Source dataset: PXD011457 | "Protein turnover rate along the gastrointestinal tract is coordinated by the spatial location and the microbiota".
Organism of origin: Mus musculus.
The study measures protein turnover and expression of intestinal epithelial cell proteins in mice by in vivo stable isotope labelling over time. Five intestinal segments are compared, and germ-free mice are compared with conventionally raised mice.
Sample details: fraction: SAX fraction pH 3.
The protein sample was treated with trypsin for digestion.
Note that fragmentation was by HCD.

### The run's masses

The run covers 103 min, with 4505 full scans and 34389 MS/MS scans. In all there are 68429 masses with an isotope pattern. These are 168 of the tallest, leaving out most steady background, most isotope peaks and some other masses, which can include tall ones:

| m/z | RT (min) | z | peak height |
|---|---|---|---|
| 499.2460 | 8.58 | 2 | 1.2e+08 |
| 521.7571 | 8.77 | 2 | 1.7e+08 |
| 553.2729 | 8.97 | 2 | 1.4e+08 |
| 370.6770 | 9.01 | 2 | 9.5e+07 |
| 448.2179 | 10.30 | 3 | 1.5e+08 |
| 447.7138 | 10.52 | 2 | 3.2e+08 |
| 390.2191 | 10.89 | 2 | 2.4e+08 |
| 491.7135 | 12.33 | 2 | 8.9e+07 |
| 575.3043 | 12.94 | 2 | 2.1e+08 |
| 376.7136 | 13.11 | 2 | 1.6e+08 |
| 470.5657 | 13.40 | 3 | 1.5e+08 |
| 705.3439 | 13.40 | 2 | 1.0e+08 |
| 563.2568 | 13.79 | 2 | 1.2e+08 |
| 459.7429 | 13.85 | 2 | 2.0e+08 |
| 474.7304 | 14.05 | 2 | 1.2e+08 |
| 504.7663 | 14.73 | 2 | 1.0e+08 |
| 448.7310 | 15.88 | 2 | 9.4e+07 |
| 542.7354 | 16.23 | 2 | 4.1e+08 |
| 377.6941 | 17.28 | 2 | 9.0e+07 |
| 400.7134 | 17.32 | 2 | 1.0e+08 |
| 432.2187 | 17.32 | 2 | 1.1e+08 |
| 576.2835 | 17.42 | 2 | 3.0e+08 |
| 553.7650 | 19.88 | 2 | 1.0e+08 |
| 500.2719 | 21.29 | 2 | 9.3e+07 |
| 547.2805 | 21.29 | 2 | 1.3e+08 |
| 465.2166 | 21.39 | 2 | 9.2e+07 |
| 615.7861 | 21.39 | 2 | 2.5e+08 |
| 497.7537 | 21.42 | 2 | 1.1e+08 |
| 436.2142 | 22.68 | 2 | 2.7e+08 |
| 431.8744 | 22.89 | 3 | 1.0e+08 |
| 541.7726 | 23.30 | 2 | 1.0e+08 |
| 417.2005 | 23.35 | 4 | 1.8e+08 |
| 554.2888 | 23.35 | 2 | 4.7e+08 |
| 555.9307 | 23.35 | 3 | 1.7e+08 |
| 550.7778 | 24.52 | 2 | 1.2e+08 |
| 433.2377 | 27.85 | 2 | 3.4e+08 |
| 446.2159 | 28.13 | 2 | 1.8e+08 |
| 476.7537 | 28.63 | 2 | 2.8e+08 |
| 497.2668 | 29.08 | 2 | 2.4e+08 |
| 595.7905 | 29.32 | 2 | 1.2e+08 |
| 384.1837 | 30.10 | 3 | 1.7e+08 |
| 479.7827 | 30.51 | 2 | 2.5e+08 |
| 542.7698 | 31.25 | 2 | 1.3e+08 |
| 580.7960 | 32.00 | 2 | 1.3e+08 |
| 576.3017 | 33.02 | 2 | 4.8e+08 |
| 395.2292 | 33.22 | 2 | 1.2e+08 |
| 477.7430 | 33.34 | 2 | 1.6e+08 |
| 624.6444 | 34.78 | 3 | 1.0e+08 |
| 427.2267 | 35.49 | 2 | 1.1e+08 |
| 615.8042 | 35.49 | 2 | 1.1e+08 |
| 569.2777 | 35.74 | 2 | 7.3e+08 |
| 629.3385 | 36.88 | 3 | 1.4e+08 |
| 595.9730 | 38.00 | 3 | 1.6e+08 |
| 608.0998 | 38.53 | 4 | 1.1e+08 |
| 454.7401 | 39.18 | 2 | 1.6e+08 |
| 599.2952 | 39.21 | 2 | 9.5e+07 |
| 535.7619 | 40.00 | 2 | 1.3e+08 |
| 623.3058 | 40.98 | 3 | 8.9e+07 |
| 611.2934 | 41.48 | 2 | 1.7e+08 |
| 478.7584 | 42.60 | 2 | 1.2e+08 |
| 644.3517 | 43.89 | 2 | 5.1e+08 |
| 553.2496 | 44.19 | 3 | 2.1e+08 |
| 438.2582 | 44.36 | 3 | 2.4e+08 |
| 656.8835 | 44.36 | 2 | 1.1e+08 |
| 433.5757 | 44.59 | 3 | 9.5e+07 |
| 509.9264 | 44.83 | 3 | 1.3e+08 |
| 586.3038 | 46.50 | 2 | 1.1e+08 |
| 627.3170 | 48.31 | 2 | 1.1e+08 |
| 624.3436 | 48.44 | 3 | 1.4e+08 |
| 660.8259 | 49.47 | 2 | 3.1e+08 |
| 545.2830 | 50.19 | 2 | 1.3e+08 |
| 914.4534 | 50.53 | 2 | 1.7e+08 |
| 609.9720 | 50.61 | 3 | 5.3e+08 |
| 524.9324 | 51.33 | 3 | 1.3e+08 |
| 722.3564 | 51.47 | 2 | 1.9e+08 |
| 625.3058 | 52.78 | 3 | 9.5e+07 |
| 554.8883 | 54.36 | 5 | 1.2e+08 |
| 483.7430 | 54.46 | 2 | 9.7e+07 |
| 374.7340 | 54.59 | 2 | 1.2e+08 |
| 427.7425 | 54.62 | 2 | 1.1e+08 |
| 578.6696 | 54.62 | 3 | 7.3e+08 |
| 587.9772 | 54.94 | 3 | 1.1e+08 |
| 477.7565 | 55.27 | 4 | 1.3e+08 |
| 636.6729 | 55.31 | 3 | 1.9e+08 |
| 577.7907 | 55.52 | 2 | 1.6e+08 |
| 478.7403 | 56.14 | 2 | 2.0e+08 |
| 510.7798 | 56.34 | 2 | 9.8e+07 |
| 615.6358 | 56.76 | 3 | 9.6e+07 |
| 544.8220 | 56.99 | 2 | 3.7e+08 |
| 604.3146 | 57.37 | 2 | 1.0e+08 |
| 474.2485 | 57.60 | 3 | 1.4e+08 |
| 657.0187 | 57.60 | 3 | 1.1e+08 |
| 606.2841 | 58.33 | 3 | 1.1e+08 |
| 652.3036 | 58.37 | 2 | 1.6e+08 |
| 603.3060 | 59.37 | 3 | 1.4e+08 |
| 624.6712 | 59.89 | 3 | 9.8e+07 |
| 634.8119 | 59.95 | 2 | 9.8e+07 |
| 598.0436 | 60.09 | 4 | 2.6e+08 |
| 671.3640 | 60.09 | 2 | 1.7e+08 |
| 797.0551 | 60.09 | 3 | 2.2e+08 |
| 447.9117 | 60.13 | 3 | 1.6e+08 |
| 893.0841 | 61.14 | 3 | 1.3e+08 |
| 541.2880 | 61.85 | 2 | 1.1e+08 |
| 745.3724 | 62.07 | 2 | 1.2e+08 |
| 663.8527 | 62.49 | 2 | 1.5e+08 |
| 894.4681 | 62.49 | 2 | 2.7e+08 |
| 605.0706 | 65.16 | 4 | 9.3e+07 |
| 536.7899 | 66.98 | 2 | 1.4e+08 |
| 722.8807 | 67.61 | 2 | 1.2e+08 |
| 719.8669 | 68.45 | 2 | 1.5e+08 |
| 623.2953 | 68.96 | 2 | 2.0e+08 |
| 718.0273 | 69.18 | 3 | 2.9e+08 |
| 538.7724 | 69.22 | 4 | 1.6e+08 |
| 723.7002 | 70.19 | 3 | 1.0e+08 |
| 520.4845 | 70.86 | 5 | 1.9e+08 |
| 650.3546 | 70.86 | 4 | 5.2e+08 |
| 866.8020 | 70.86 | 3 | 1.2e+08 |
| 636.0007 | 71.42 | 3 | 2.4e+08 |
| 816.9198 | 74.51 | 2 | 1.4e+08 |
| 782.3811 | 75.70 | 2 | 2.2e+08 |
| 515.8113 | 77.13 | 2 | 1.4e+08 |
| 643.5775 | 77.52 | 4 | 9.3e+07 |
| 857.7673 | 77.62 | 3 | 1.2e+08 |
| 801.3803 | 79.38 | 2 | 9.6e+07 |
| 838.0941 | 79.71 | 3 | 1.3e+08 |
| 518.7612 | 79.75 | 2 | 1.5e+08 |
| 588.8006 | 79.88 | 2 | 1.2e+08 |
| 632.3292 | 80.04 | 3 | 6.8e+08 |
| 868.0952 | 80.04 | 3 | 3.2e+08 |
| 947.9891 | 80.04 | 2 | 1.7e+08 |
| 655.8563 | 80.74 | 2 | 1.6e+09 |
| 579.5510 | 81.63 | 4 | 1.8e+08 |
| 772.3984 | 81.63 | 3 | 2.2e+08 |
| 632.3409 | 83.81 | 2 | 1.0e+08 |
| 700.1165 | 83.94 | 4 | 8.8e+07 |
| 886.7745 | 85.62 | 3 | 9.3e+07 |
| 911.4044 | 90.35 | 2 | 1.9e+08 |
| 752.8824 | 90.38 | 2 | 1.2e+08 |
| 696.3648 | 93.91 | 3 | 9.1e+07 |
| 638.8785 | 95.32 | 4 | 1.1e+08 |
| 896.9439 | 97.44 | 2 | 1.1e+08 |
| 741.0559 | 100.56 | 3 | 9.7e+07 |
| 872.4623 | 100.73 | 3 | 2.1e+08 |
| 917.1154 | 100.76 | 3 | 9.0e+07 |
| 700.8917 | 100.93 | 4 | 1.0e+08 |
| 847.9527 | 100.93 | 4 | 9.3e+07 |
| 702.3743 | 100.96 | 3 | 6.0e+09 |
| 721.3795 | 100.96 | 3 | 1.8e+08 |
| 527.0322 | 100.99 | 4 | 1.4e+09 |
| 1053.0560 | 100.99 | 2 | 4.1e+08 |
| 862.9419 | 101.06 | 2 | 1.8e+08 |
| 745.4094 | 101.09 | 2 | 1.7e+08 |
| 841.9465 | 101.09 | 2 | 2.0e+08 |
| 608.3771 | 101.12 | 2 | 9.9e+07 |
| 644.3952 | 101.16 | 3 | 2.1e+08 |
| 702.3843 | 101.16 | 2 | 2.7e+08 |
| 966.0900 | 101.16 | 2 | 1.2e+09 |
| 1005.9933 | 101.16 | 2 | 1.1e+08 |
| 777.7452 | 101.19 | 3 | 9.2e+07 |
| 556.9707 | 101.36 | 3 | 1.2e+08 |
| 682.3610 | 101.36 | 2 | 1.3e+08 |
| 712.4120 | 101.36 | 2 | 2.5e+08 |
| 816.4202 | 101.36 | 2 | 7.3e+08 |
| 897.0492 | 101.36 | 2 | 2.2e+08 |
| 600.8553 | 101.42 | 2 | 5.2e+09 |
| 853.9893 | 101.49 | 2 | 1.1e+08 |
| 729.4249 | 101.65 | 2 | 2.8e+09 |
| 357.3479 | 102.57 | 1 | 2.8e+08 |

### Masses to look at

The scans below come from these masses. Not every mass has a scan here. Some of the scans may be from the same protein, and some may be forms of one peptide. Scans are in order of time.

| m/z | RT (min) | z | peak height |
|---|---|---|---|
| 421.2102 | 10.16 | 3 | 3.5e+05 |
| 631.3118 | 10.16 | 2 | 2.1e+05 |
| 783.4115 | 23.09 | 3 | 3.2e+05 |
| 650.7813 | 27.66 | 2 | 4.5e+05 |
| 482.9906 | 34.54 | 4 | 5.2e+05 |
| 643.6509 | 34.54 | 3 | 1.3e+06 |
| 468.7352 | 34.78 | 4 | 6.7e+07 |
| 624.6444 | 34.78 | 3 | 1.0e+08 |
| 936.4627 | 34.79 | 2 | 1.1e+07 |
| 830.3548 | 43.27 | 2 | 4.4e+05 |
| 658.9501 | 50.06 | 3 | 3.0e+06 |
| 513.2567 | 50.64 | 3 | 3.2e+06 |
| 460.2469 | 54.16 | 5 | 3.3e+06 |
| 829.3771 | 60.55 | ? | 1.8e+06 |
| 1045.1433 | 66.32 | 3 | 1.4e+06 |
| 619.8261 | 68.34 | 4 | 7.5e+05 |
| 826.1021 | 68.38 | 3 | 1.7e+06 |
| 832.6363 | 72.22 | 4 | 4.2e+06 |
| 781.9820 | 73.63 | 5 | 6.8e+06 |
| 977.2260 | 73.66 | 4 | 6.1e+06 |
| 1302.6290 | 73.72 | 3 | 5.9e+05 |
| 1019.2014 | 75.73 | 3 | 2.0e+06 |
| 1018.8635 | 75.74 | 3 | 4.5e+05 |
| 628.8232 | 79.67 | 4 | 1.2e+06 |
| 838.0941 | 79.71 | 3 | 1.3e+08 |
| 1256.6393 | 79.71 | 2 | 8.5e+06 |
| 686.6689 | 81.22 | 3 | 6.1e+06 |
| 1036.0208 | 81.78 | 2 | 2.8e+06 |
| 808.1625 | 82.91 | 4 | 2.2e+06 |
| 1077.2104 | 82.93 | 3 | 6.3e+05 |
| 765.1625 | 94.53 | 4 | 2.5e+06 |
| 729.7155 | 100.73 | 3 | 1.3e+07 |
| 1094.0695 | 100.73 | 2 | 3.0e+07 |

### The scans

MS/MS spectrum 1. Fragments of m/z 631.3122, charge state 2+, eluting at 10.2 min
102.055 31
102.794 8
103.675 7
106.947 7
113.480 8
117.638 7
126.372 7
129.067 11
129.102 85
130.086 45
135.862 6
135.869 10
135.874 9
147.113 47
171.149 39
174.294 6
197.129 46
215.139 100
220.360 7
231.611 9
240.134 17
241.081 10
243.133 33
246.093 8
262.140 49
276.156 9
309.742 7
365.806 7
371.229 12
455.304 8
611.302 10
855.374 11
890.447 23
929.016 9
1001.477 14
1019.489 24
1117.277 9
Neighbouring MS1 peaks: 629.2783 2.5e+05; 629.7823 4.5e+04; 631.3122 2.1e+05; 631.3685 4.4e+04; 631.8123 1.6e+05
Fragment matches:
a(1)	102.055
y(1)-18	129.102
y(1)-17	130.086
y(1)	147.113
a(2)	215.139
b(2)	243.133
y(2)	262.140
int. EKI	371.229
y(7)	890.447
y(8)-18	1001.477
y(8)	1019.489
Best match: EIEEEKIEDK
Certainty: good
Lower-ranked matches: -

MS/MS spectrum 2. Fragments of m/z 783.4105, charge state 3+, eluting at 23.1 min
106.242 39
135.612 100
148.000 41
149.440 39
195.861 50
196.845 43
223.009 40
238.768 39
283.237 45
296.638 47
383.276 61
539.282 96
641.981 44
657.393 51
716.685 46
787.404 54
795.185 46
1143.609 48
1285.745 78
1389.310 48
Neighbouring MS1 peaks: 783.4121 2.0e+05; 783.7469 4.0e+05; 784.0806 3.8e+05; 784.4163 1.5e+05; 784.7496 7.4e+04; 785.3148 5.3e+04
Fragment matches:
b(3)	383.276
b(8)(2+)	539.282
b(5)	657.393
y(10)	1143.609
Best match: LLRHHYEQQQEDLARNLGK
Certainty: tentative
Lower-ranked matches: -

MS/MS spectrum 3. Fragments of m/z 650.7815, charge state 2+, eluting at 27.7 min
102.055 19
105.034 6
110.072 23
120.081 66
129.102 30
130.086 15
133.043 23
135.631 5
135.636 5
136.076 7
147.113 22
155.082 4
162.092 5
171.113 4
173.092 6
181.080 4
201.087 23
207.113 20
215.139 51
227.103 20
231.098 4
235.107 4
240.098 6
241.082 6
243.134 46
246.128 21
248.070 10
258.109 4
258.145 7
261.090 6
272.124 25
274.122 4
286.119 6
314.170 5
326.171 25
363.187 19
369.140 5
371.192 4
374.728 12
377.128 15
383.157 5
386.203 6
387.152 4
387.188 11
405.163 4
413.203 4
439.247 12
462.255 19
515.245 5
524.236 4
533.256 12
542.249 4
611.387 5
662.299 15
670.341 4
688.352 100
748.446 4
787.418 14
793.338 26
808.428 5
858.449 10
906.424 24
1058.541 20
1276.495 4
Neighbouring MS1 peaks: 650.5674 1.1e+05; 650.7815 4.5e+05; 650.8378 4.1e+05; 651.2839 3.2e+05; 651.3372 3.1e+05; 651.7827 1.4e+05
Fragment matches:
imm E	102.055
imm F	120.081
y(1)-18	129.102
y(1)-17	130.086
imm C(cam)	133.043
y(1)	147.113
a(2)	207.113
b(2)	235.107
y(2)-18	258.145
int. EEQ-18	369.140
b(3)-18	377.128
y(3)-18	386.203
int. EEQ	387.152
y(3)-17	387.188
int. C[Carbamidomethyl]LM	405.163
y(4)-18	515.245
y(4)	533.256
y(5)	662.299
y(6)	793.338
y(7)	906.424
Best match: FSC[Carbamidomethyl]LMEEQEK
Certainty: firm
Lower-ranked matches: -
Probably co-isolated: LEAEAVPEVSEK [z=2] - b(2) 243.134, b(3) 314.170, y(3) 363.187, y(4) 462.255, y(6) 688.352, y(7) 787.418, y(10) 1058.541

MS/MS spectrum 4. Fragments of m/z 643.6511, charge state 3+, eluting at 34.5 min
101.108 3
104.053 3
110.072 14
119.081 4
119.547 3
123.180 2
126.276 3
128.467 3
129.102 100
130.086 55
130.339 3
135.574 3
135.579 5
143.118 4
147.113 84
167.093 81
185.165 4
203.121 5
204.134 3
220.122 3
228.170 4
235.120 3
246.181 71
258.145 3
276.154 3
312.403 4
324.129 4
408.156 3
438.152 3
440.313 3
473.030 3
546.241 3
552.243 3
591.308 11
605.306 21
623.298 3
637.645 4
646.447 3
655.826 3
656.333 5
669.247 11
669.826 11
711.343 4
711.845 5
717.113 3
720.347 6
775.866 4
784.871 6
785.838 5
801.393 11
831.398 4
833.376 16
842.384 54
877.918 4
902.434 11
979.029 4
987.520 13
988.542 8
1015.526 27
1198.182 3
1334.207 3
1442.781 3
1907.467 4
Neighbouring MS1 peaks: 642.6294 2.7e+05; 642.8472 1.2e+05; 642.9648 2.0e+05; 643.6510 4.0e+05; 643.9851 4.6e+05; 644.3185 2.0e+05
Fragment matches:
imm K	101.108
imm M	104.053
imm H	110.072
y(1)-18	129.102
y(1)-17	130.086
a(2)	143.118
y(1)	147.113
y(2)-18	228.170
y(2)	246.181
int. H[Carbamidomethyl]E	324.129
b(10)(2+)	605.306
precursor-18(3+)	637.645
b(11)(2+)	669.826
b(12)-18(2+)	711.343
b(12)-17(2+)	711.845
y(6)	720.347
b(13)-18(2+)	775.866
b(13)(2+)	784.871
b(7)	801.393
b(14)-18(2+)	833.376
b(14)(2+)	842.384
b(8)	902.434
b(9)	1015.526
Best match: LGLMRDDTLH[Carbamidomethyl]ETEDVK
Certainty: good
Lower-ranked matches: -

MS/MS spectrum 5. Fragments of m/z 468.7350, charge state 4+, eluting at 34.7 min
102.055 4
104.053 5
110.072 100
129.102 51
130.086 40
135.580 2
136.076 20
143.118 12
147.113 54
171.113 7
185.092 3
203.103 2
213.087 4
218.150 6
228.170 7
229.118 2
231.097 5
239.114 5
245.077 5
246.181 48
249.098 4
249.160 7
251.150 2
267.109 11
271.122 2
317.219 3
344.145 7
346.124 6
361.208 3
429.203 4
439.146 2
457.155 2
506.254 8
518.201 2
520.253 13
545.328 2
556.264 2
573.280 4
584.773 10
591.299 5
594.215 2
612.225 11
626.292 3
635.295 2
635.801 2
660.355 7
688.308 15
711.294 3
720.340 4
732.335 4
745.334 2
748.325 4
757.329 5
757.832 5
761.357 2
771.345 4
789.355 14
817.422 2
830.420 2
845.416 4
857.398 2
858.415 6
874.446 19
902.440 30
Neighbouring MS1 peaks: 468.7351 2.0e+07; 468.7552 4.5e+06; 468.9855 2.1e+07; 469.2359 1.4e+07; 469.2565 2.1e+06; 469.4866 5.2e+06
Relative to scan 4, the neutral mass is about 57.02 Da lighter. The peaks in common include scan 4's b(8), y(1), y(2) and y(6).
Fragment matches:
imm E	102.055
imm M	104.053
imm H	110.072
y(1)-18	129.102
y(1)-17	130.086
a(2)	143.118
y(1)	147.113
b(2)	171.113
int. ET-28	203.103
int. ET-18	213.087
y(2)-18	228.170
int. ET	231.097
int. HE-28	239.114
int. ED	245.077
y(2)	246.181
int. HE-18	249.098
int. LH	251.150
int. HE	267.109
int. EDV	344.145
int. TED	346.124
y(3)	361.208
y(7)(2+)	429.203
int. MRDD	518.201
y(10)-18(2+)	584.773
y(5)	591.299
y(6)	720.340
y(7)	857.398
a(8)	874.446
b(8)	902.440
Best match: LGLMRDDTLHETEDVK
Certainty: firm
Lower-ranked matches: -

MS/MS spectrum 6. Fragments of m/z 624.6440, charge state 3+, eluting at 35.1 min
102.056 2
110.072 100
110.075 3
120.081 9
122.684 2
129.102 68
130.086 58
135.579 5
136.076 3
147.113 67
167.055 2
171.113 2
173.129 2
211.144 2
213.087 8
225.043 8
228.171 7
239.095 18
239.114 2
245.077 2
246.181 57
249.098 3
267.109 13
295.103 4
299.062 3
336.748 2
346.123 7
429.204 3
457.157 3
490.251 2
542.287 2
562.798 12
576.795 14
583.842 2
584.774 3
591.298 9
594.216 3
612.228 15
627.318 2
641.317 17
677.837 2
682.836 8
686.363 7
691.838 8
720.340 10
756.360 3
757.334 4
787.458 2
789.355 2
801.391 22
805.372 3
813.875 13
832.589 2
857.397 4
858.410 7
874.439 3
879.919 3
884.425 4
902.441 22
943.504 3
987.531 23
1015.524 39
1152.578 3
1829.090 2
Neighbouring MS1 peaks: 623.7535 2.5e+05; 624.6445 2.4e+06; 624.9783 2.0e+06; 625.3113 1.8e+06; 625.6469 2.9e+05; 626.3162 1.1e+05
Same neutral mass as scan 5, in a different charge state and at about the same time. Shared peaks include that scan's b(2), b(8), y(1), y(2), y(5), y(6), y(7) and y(7)(2+).
Fragment matches:
imm E	102.056
imm H	110.072
y(1)-18	129.102
y(1)-17	130.086
y(1)	147.113
b(2)	171.113
y(2)-18	228.171
int. HE-28	239.114
int. ED	245.077
y(2)	246.181
int. HE-18	249.098
int. HE	267.109
int. TED	346.123
y(7)(2+)	429.204
y(4)	490.251
b(10)(2+)	576.795
y(10)-18(2+)	584.774
y(5)	591.298
b(11)(2+)	641.317
b(12)-18(2+)	682.836
b(6)	686.363
b(12)(2+)	691.838
y(6)	720.340
b(13)(2+)	756.360
b(7)	801.391
b(14)(2+)	813.875
y(7)	857.397
a(8)	874.439
y(15)(2+)	879.919
b(8)-18	884.425
b(8)	902.441
a(9)	987.531
b(9)	1015.524
b(10)	1152.578
Best match: LGLMRDDTLHETEDVK
Certainty: firm
Lower-ranked matches: -

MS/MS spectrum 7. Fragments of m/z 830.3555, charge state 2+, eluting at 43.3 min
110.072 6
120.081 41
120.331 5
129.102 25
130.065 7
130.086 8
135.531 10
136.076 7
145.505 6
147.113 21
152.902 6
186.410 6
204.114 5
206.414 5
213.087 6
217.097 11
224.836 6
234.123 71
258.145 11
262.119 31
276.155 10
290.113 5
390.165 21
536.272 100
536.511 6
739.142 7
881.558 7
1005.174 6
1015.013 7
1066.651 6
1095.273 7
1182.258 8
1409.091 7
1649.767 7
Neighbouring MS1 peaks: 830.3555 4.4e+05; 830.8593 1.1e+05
Fragment matches:
imm F	120.081
y(1)-18	129.102
y(1)-17	130.086
imm Y	136.076
y(1)	147.113
int. DP	213.087
a(2)	234.123
y(2)-18	258.145
b(2)	262.119
y(2)	276.155
int. PYE	390.165
y(4)	536.272
Best match: NFSSTEDDIDPYEK
Certainty: good
Lower-ranked matches: -

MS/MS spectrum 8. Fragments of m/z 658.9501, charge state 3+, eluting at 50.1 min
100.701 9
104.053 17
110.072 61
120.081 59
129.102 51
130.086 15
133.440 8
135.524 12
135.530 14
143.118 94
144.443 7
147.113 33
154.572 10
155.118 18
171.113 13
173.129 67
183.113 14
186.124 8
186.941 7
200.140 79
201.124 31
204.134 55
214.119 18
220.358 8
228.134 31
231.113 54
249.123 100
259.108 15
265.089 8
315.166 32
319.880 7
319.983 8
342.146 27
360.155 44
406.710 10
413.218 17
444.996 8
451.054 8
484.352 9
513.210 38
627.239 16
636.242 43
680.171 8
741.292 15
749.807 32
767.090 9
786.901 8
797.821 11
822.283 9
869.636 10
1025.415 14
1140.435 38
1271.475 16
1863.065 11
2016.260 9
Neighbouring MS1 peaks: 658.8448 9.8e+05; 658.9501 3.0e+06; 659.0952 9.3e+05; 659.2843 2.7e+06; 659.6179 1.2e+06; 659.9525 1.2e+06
Fragment matches:
imm M	104.053
imm F	120.081
y(1)-18	129.102
y(1)-17	130.086
y(1)	147.113
y(2)-18	186.124
y(2)	204.134
a(2)	249.123
b(2)-18	259.108
int. TVN	315.166
b(3)-18	360.155
y(8)(2+)	513.210
y(10)-18(2+)	627.239
y(10)(2+)	636.242
y(12)-17(2+)	741.292
y(12)(2+)	749.807
y(8)	1025.415
y(9)	1140.435
y(10)	1271.475
Best match: EFTVNIMDTC[Carbamidomethyl]ERC[Carbamidomethyl]DGK
Certainty: good
Lower-ranked matches: -

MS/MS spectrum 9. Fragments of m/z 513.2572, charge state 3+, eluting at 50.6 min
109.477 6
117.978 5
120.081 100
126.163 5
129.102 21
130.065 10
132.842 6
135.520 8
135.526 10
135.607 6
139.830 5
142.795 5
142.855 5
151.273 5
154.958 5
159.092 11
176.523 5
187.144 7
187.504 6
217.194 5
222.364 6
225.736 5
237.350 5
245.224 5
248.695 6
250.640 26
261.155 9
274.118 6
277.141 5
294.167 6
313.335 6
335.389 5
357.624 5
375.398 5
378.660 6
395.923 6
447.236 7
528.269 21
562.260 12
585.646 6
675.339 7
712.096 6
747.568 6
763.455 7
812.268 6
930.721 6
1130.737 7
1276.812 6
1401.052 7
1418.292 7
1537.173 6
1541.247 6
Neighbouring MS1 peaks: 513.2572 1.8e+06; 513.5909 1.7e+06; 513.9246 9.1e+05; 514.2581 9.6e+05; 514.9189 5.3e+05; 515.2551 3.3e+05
Fragment matches:
imm F	120.081
y(1)-18	129.102
imm W	159.092
y(2)	261.155
b(2)-17	277.141
b(2)	294.167
y(3)	447.236
b(4)	528.269
y(4)	562.260
b(5)	675.339
Best match: RHSFFSTIDWNK
Certainty: firm
Lower-ranked matches: -

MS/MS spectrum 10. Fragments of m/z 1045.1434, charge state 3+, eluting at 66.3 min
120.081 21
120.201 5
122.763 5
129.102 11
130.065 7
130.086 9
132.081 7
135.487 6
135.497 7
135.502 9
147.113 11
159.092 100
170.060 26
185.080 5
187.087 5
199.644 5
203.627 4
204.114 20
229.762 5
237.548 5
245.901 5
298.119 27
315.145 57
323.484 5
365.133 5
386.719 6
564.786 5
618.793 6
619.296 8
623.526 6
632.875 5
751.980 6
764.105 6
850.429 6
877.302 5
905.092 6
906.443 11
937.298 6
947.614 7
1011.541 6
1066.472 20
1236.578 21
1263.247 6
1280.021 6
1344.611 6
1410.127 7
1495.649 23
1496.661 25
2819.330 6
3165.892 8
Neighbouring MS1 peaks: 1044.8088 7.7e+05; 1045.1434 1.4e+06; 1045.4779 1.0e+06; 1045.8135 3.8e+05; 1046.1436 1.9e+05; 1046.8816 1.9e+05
Fragment matches:
imm F	120.081
y(1)-18	129.102
y(1)-17	130.086
y(1)	147.113
imm W	159.092
b(2)-17	298.119
b(2)	315.145
y(10)(2+)	618.793
y(10)(2+) isotope	619.296
y(7)	906.443
y(8)	1066.472
y(10)	1236.578
y(13)	1495.649
y(13) isotope	1496.661
Best match: WQMNPYDRGSAFAIGSDGLC[Carbamidomethyl]C[Carbamidomethyl]QSREVK as its M+1 isotope
Certainty: tentative
Lower-ranked matches: WQMN[Deamidated]PYDRGSAFAIGSDGLC[Carbamidomethyl]C[Carbamidomethyl]QSREVK (speculative)

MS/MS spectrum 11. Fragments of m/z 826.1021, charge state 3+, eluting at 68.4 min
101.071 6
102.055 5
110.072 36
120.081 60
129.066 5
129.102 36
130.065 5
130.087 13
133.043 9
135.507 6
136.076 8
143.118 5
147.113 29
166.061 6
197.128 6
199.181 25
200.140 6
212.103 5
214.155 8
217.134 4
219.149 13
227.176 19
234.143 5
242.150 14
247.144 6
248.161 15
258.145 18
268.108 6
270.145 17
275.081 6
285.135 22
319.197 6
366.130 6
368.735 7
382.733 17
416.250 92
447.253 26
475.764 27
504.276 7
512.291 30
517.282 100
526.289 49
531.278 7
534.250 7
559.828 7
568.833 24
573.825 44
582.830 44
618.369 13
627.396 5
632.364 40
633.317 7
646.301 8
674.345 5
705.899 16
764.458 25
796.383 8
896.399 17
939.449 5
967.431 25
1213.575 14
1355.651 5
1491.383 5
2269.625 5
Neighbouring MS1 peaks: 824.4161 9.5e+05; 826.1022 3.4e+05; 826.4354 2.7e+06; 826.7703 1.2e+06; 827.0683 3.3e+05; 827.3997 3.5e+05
Fragment matches:
imm E	102.055
imm H	110.072
imm F	120.081
y(1)-18	129.102
y(1)-17	130.087
imm Y	136.076
y(1)	147.113
int. VF-28	219.149
int. VF	247.144
y(2)	248.161
int. VAS	258.145
int. PAT	270.145
y(3)	319.197
int. SYD	366.130
b(6)(2+)	382.733
y(4)	416.250
b(7)(2+)	447.253
b(8)(2+)	475.764
b(9)-18(2+)	517.282
b(9)(2+)	526.289
y(5)	531.278
b(10)-18(2+)	573.825
b(10)(2+)	582.830
b(5)	627.396
b(11)(2+)	632.364
y(6)	646.301
b(12)(2+)	705.899
b(6)	764.458
y(8)	896.399
y(9)	967.431
y(11)	1213.575
Best match: FIRPLHEGTLVFVASYDDPATK
Certainty: firm
Lower-ranked matches: -

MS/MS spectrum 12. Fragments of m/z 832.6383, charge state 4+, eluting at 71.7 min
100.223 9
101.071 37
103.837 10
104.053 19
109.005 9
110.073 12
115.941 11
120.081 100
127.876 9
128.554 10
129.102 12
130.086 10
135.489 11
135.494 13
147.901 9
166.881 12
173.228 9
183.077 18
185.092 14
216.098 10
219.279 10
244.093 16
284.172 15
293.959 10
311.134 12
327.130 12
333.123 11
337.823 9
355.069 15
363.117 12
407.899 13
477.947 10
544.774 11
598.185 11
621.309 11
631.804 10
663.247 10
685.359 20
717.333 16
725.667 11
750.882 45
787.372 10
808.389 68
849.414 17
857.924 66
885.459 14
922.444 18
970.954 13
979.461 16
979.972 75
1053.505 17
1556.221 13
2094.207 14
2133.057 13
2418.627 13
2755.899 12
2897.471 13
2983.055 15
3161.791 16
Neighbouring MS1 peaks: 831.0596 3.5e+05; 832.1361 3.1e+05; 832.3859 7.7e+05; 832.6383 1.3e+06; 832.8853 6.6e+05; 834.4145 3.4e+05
Fragment matches:
imm Q	101.071
imm M	104.053
imm H	110.073
imm F	120.081
y(1)-18	129.102
y(1)-17	130.086
b(2)-18	183.077
int. NT	216.098
int. NE	244.093
y(2)	284.172
b(3)-18	311.134
int. TC[Carbamidomethyl]A	333.123
int. C[Carbamidomethyl]AM	363.117
y(11)(2+)	685.359
y(12)(2+)	750.882
y(13)(2+)	808.389
y(14)-17(2+)	849.414
y(14)(2+)	857.924
y(15)(2+)	922.444
y(16)-17(2+)	970.954
y(16)(2+)	979.461
y(16)(2+) isotope	979.972
Best match: EAQNTC[Carbamidomethyl]AMLTTFNEVDMSNIQEMRARHK as its M+2 isotope
Certainty: good
Lower-ranked matches: -

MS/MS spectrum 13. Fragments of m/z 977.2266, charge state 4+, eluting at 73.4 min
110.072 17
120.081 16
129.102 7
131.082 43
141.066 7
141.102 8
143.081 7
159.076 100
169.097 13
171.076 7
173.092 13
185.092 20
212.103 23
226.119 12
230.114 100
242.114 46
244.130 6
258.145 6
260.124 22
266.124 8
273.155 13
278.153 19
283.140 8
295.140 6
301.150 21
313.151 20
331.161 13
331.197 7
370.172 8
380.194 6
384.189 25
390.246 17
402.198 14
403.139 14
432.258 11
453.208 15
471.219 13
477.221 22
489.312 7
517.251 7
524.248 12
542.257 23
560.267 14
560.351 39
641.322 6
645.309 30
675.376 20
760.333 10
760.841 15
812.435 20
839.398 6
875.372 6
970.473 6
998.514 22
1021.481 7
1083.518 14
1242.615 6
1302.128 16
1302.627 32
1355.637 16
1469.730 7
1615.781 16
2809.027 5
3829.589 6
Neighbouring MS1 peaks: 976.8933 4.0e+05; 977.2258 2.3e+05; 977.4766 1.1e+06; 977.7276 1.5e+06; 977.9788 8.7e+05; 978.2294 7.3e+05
Fragment matches:
imm H	110.072
imm F	120.081
y(1)-18	129.102
a(2)	131.082
b(2)-18	141.066
int. PA-28	141.102
int. AA	143.081
b(2)	159.076
int. PA	169.097
int. AT	173.092
b(3)-18	212.103
int. QP	226.119
b(3)	230.114
int. ATS-18	242.114
int. AAT	244.130
int. SAV	258.145
int. ATS	260.124
int. HQ	266.124
a(4)	273.155
b(4)-18	283.140
b(4)	301.150
int. AATS	331.161
int. PAPN	380.194
b(5)-18	384.189
y(3)	390.246
b(5)	402.198
int. C[Carbamidomethyl]NQ	403.139
b(6)-18	471.219
int. PNHQ	477.221
y(4)	489.312
int. PAPNH	517.251
b(7)-18	542.257
b(7)	560.267
y(5)	560.351
b(8)-18	641.322
int. PAPNHQ	645.309
y(6)	675.376
y(7)	812.435
y(8)	998.514
y(21)(2+)	1302.128
precursor(3+)	1302.627
y(11)	1355.637
y(13)	1615.781
Best match: SAAATSAVPAPNHQPEVFC[Carbamidomethyl]NQIFINNEWHDAVSRK
Certainty: good
Lower-ranked matches: -

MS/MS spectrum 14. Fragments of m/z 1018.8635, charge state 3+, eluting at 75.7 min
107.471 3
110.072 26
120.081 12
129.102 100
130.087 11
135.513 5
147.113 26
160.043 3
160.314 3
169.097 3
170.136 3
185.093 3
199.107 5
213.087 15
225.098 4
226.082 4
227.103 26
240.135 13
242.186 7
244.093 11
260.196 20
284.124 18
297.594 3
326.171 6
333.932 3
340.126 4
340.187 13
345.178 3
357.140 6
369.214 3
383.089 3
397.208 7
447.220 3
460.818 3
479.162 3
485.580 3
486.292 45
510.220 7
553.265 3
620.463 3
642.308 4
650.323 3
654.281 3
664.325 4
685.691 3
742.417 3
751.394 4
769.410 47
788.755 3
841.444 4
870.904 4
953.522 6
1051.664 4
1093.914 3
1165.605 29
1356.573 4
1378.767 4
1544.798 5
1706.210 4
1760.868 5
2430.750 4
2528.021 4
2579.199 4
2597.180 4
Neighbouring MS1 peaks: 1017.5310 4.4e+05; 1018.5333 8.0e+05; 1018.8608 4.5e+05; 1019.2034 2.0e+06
Fragment matches:
imm F	120.081
y(1)-18	129.102
y(1)-17	130.087
y(1)	147.113
b(2)-18	226.082
y(2)-18	242.186
b(2)	244.093
y(2)	260.196
int. PGE	284.124
int. PDL	326.171
b(3)-18	340.126
int. PEL	340.187
int. SEK	345.178
int. PDLA	397.208
y(4)	486.292
int. PGEPE	510.220
b(6)-18	654.281
y(7)-18	751.394
y(7)	769.410
y(9)	953.522
y(11)	1165.605
b(13)	1544.798
b(15)	1760.868
Best match: ENNSQVFLRETLISEKPDLAPGEPELK as its M+1 isotope
Certainty: good
Lower-ranked matches: -

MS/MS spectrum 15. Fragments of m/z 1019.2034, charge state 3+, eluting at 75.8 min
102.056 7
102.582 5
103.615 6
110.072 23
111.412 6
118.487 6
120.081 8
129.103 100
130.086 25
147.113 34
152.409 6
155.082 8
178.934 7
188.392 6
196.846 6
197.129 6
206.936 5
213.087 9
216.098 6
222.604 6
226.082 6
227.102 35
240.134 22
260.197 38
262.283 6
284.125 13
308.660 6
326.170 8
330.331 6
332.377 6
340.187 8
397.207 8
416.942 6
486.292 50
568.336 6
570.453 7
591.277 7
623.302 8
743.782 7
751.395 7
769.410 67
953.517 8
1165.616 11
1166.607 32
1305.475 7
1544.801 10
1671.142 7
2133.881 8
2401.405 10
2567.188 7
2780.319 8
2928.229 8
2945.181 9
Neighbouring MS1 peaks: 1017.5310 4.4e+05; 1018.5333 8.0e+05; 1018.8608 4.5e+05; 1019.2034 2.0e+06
Fragment matches:
a(1)	102.056
imm F	120.081
y(1)-18	129.103
y(1)-17	130.086
y(1)	147.113
a(2)	216.098
b(2)-18	226.082
y(2)	260.197
int. PGE	284.125
int. PDL	326.170
int. PEL	340.187
int. PDLA	397.207
y(4)	486.292
int. PGEPEL	623.302
y(7)-18	751.395
y(7)	769.410
y(11)	1165.616
b(13)	1544.801
Best match: ENNSQVFLRETLISEKPDLAPGEPELK as its M+2 isotope
Certainty: good
Lower-ranked matches: -

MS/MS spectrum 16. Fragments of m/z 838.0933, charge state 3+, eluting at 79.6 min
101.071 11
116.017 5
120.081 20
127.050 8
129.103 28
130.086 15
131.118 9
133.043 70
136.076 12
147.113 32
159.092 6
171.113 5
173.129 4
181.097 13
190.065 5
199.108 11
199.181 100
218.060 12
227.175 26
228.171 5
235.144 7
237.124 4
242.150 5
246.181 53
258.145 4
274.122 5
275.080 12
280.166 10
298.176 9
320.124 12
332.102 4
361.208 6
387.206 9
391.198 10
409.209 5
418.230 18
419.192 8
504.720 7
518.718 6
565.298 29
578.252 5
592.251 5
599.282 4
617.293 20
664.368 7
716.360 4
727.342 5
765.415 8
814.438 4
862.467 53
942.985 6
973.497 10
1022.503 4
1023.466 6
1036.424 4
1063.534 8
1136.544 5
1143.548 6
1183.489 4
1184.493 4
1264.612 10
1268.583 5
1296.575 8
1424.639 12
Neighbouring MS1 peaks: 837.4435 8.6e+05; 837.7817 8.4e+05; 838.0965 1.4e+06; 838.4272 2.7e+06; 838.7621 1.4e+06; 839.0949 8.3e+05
Fragment matches:
imm Q	101.071
imm F	120.081
y(1)-18	129.103
y(1)-17	130.086
imm C(cam)	133.043
imm Y	136.076
y(1)	147.113
int. PT-28	171.113
int. PT-18	181.097
int. C[Carbamidomethyl]G-28	190.065
int. PT	199.108
a(2)	199.181
int. C[Carbamidomethyl]G	218.060
b(2)	227.175
y(2)-18	228.171
int. IQ	242.150
y(2)	246.181
int. LC[Carbamidomethyl]	274.122
int. C[Carbamidomethyl]GG	275.080
int. PTV-18	280.166
int. PTV	298.176
int. FGD	320.124
int. C[Carbamidomethyl]GGG	332.102
y(3)	361.208
b(3)	387.206
y(4)	418.230
int. VFGD	419.192
y(5)	565.298
int. PTVFGD	617.293
y(6)	664.368
y(7)	765.415
y(8)	862.467
y(9)-17	973.497
y(21)(2+)	1063.534
y(22)(2+)	1143.548
Best match: LLC[Carbamidomethyl]GGGAAADRGYFIQPTVFGDVK
Certainty: good
Lower-ranked matches: -

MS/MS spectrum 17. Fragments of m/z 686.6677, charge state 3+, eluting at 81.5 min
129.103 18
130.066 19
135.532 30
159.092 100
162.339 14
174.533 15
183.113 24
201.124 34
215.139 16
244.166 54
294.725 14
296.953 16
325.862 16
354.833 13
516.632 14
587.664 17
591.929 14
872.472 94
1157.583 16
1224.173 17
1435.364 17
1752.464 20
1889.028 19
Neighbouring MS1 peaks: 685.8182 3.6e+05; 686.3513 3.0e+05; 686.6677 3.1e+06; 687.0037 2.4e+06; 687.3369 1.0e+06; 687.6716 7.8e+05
Fragment matches: none made
Best match: unassigned

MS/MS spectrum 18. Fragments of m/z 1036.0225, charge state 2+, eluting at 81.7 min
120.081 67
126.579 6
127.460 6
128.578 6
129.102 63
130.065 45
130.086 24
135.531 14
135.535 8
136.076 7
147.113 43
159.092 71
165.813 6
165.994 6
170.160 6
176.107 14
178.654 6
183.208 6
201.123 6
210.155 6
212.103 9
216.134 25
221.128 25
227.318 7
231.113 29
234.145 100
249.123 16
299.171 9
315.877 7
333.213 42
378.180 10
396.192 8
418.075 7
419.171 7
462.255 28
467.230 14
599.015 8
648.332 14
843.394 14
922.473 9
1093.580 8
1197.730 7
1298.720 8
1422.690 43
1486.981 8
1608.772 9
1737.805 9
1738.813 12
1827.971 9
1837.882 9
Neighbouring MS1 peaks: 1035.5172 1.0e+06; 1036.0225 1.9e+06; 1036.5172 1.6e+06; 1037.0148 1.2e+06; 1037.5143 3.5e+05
Fragment matches:
imm F	120.081
y(1)-18	129.102
y(1)-17	130.086
y(1)	147.113
imm W	159.092
y(2)-18	216.134
a(2)	221.128
b(2)-18	231.113
y(2)	234.145
b(2)	249.123
int. GLQ	299.171
y(3)	333.213
b(3)-18	378.180
b(3)	396.192
y(4)	462.255
b(4)	467.230
y(5)	648.332
b(8)	922.473
b(13)	1422.690
b(14)	1608.772
b(15)	1737.805
b(15) isotope	1738.813
Best match: FTFALGREGLQSDWEVSK as its M+1 isotope
Certainty: good
Lower-ranked matches: -

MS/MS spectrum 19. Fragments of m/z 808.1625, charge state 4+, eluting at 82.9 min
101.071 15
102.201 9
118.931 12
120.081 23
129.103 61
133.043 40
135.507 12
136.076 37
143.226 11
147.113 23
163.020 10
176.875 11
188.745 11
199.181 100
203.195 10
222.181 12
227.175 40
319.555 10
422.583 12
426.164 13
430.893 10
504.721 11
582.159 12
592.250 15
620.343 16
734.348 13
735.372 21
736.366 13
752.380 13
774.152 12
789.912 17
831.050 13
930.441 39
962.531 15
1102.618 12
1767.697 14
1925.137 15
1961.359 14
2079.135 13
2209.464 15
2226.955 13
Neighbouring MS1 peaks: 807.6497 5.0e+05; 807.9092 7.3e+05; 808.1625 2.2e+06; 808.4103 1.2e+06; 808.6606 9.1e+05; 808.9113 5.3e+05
Fragment matches:
imm Q	101.071
imm F	120.081
y(1)-18	129.103
imm C(cam)	133.043
imm Y	136.076
y(1)	147.113
a(2)	199.181
b(2)	227.175
y(6)	620.343
y(7)	735.372
y(15)(2+)	789.912
y(9)	962.531
Best match: LLC[Carbamidomethyl]GGGAAADRGYFIQPTVFGDVKDGMTIAK as its M+1 isotope
Certainty: tentative
Lower-ranked matches: -

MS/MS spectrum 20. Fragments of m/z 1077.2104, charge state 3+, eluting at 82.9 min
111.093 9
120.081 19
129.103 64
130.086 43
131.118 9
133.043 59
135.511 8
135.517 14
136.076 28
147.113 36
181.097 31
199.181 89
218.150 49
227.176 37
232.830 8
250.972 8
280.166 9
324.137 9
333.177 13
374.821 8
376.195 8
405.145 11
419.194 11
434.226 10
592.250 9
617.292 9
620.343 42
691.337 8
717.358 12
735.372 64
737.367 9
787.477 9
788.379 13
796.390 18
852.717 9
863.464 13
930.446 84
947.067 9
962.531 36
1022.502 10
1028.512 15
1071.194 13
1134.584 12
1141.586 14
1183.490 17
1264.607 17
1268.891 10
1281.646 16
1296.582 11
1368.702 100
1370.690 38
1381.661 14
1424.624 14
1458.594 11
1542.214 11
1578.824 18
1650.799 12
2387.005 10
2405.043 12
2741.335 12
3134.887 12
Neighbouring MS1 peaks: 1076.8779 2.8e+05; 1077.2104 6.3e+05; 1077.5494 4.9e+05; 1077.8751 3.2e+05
Fragment matches:
imm F	120.081
y(1)-18	129.103
y(1)-17	130.086
imm C(cam)	133.043
imm Y	136.076
y(1)	147.113
a(2)	199.181
y(2)	218.150
b(2)	227.176
int. DGMT	405.145
int. VFGD	419.194
int. PTVFGD	617.292
y(6)	620.343
y(7)-18	717.358
y(7)	735.372
y(8)	863.464
y(9)	962.531
precursor-17(3+)	1071.194
y(11)	1134.584
y(12)	1281.646
y(15)	1578.824
b(16)	1650.799
Best match: LLC[Carbamidomethyl]GGGAAADRGYFIQPTVFGDVKDGMTIAK as its M+1 isotope
Certainty: good
Lower-ranked matches: -

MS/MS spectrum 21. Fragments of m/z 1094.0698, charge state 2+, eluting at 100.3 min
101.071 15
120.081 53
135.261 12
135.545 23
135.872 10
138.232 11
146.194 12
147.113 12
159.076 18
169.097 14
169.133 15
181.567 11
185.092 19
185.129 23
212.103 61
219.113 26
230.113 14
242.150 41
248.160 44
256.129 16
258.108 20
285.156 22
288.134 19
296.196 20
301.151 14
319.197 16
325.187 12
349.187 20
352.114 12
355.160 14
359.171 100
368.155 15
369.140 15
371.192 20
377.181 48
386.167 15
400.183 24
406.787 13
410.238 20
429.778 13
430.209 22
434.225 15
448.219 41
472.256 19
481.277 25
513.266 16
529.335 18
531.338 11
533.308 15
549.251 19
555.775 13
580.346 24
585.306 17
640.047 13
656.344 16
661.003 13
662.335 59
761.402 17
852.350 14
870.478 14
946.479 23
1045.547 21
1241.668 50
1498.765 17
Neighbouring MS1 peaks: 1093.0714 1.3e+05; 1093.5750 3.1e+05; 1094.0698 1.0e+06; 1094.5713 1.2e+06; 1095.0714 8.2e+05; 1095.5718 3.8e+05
Fragment matches:
imm Q	101.071
imm F	120.081
y(1)	147.113
b(2)	159.076
int. AL	185.129
b(3)-18	212.103
int. AF	219.113
b(3)	230.113
int. LQ	242.150
y(2)	248.160
int. QE	258.108
int. VNA	285.156
int. PVV	296.196
y(3)	319.197
int. QPV	325.187
a(4)	349.187
int. EQP	355.160
b(4)-18	359.171
int. QEQ-18	368.155
int. LQE	371.192
b(4)	377.181
int. QEQ	386.167
int. PVVN	410.238
b(5)-18	430.209
y(4)	434.225
b(5)	448.219
int. PVVNA	481.277
y(5)	549.251
int. PVVNAV	580.346
y(6)	662.335
y(7)	761.402
y(10)	1045.547
y(14)	1498.765
Best match: ASAFALQEQPVVNAVIDDATK
Certainty: firm
Lower-ranked matches: -

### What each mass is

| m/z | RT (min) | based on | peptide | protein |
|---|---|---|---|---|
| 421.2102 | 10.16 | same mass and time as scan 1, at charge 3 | EIEEEKIEDK | Arid4a |
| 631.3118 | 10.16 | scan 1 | EIEEEKIEDK | Arid4a |
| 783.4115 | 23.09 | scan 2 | LLRHHYEQQQEDLARNLGK (uncertain) | Chd4 (or a close relative), if the peptide is right |
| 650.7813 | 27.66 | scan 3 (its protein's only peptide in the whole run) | FSC[Carbamidomethyl]LMEEQEK | Dhdds (rests on one peptide) |
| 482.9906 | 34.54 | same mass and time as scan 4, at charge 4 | LGLMRDDTLH[Carbamidomethyl]ETEDVK | Uqcrb |
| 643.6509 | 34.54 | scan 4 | LGLMRDDTLH[Carbamidomethyl]ETEDVK | Uqcrb |
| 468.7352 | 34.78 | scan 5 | LGLMRDDTLHETEDVK | Uqcrb |
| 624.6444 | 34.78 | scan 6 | LGLMRDDTLHETEDVK | Uqcrb |
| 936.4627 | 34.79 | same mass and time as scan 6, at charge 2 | LGLMRDDTLHETEDVK | Uqcrb |
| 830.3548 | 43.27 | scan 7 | NFSSTEDDIDPYEK | Arid4a |
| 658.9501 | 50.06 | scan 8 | EFTVNIMDTC[Carbamidomethyl]ERC[Carbamidomethyl]DGK | Dnaja3 |
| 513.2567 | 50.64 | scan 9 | RHSFFSTIDWNK | Rps6ka3 |
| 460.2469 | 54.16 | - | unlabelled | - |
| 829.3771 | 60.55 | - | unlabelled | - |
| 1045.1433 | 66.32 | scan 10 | WQMNPYDRGSAFAIGSDGLC[Carbamidomethyl]C[Carbamidomethyl]QSREVK as its M+1 isotope (only a guess) | Ddx1, if the peptide is right |
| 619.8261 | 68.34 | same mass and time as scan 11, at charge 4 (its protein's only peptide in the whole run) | FIRPLHEGTLVFVASYDDPATK | Fam3a (rests on one peptide) |
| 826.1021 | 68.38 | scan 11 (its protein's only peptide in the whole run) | FIRPLHEGTLVFVASYDDPATK | Fam3a (rests on one peptide) |
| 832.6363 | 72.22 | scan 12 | EAQNTC[Carbamidomethyl]AMLTTFNEVDMSNIQEMRARHK as its M+2 isotope | Dlst |
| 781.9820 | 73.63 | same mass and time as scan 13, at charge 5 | SAAATSAVPAPNHQPEVFC[Carbamidomethyl]NQIFINNEWHDAVSRK | Aldh2 |
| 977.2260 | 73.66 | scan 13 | SAAATSAVPAPNHQPEVFC[Carbamidomethyl]NQIFINNEWHDAVSRK | Aldh2 |
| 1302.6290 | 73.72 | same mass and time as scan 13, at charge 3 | SAAATSAVPAPNHQPEVFC[Carbamidomethyl]NQIFINNEWHDAVSRK | Aldh2 |
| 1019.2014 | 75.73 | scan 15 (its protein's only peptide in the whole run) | ENNSQVFLRETLISEKPDLAPGEPELK as its M+2 isotope | Slc51b (rests on one peptide) |
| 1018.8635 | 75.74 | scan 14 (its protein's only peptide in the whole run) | ENNSQVFLRETLISEKPDLAPGEPELK as its M+1 isotope | Slc51b (rests on one peptide) |
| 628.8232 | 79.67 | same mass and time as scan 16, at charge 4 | LLC[Carbamidomethyl]GGGAAADRGYFIQPTVFGDVK | Aldh2 |
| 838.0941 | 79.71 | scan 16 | LLC[Carbamidomethyl]GGGAAADRGYFIQPTVFGDVK | Aldh2 |
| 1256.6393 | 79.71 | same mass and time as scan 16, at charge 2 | LLC[Carbamidomethyl]GGGAAADRGYFIQPTVFGDVK | Aldh2 |
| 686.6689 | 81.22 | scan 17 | unlabelled | - |
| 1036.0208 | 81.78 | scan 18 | FTFALGREGLQSDWEVSK as its M+1 isotope | Cdh17 |
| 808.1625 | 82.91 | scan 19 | LLC[Carbamidomethyl]GGGAAADRGYFIQPTVFGDVKDGMTIAK as its M+1 isotope (uncertain) | Aldh2, if the peptide is right |
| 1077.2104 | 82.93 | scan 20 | LLC[Carbamidomethyl]GGGAAADRGYFIQPTVFGDVKDGMTIAK as its M+1 isotope | Aldh2 |
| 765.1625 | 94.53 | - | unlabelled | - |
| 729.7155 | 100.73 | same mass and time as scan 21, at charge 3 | ASAFALQEQPVVNAVIDDATK | Dlst |
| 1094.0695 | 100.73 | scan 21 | ASAFALQEQPVVNAVIDDATK | Dlst |

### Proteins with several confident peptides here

- Scans 1 and 7: 2 peptides of AT-rich interactive domain-containing protein 4A (Arid4a, F8VPQ2). These scans cover residues 483-492 and 841-854 of its 1261 residues.
- Scans 12 and 21: 2 peptides of Dihydrolipoyllysine-residue succinyltransferase component of 2-oxoglutarate dehydrogenase complex, mitochondrial (Dlst, Q9D2G2). These scans cover residues 241-268 and 288-308 of its 454 residues.
- Scans 13, 16 and 20: 3 peptides of Aldehyde dehydrogenase, mitochondrial (Aldh2, P47738). These scans cover residues 20-54 and 386-416 of its 519 residues. Scan 19 may belong here too.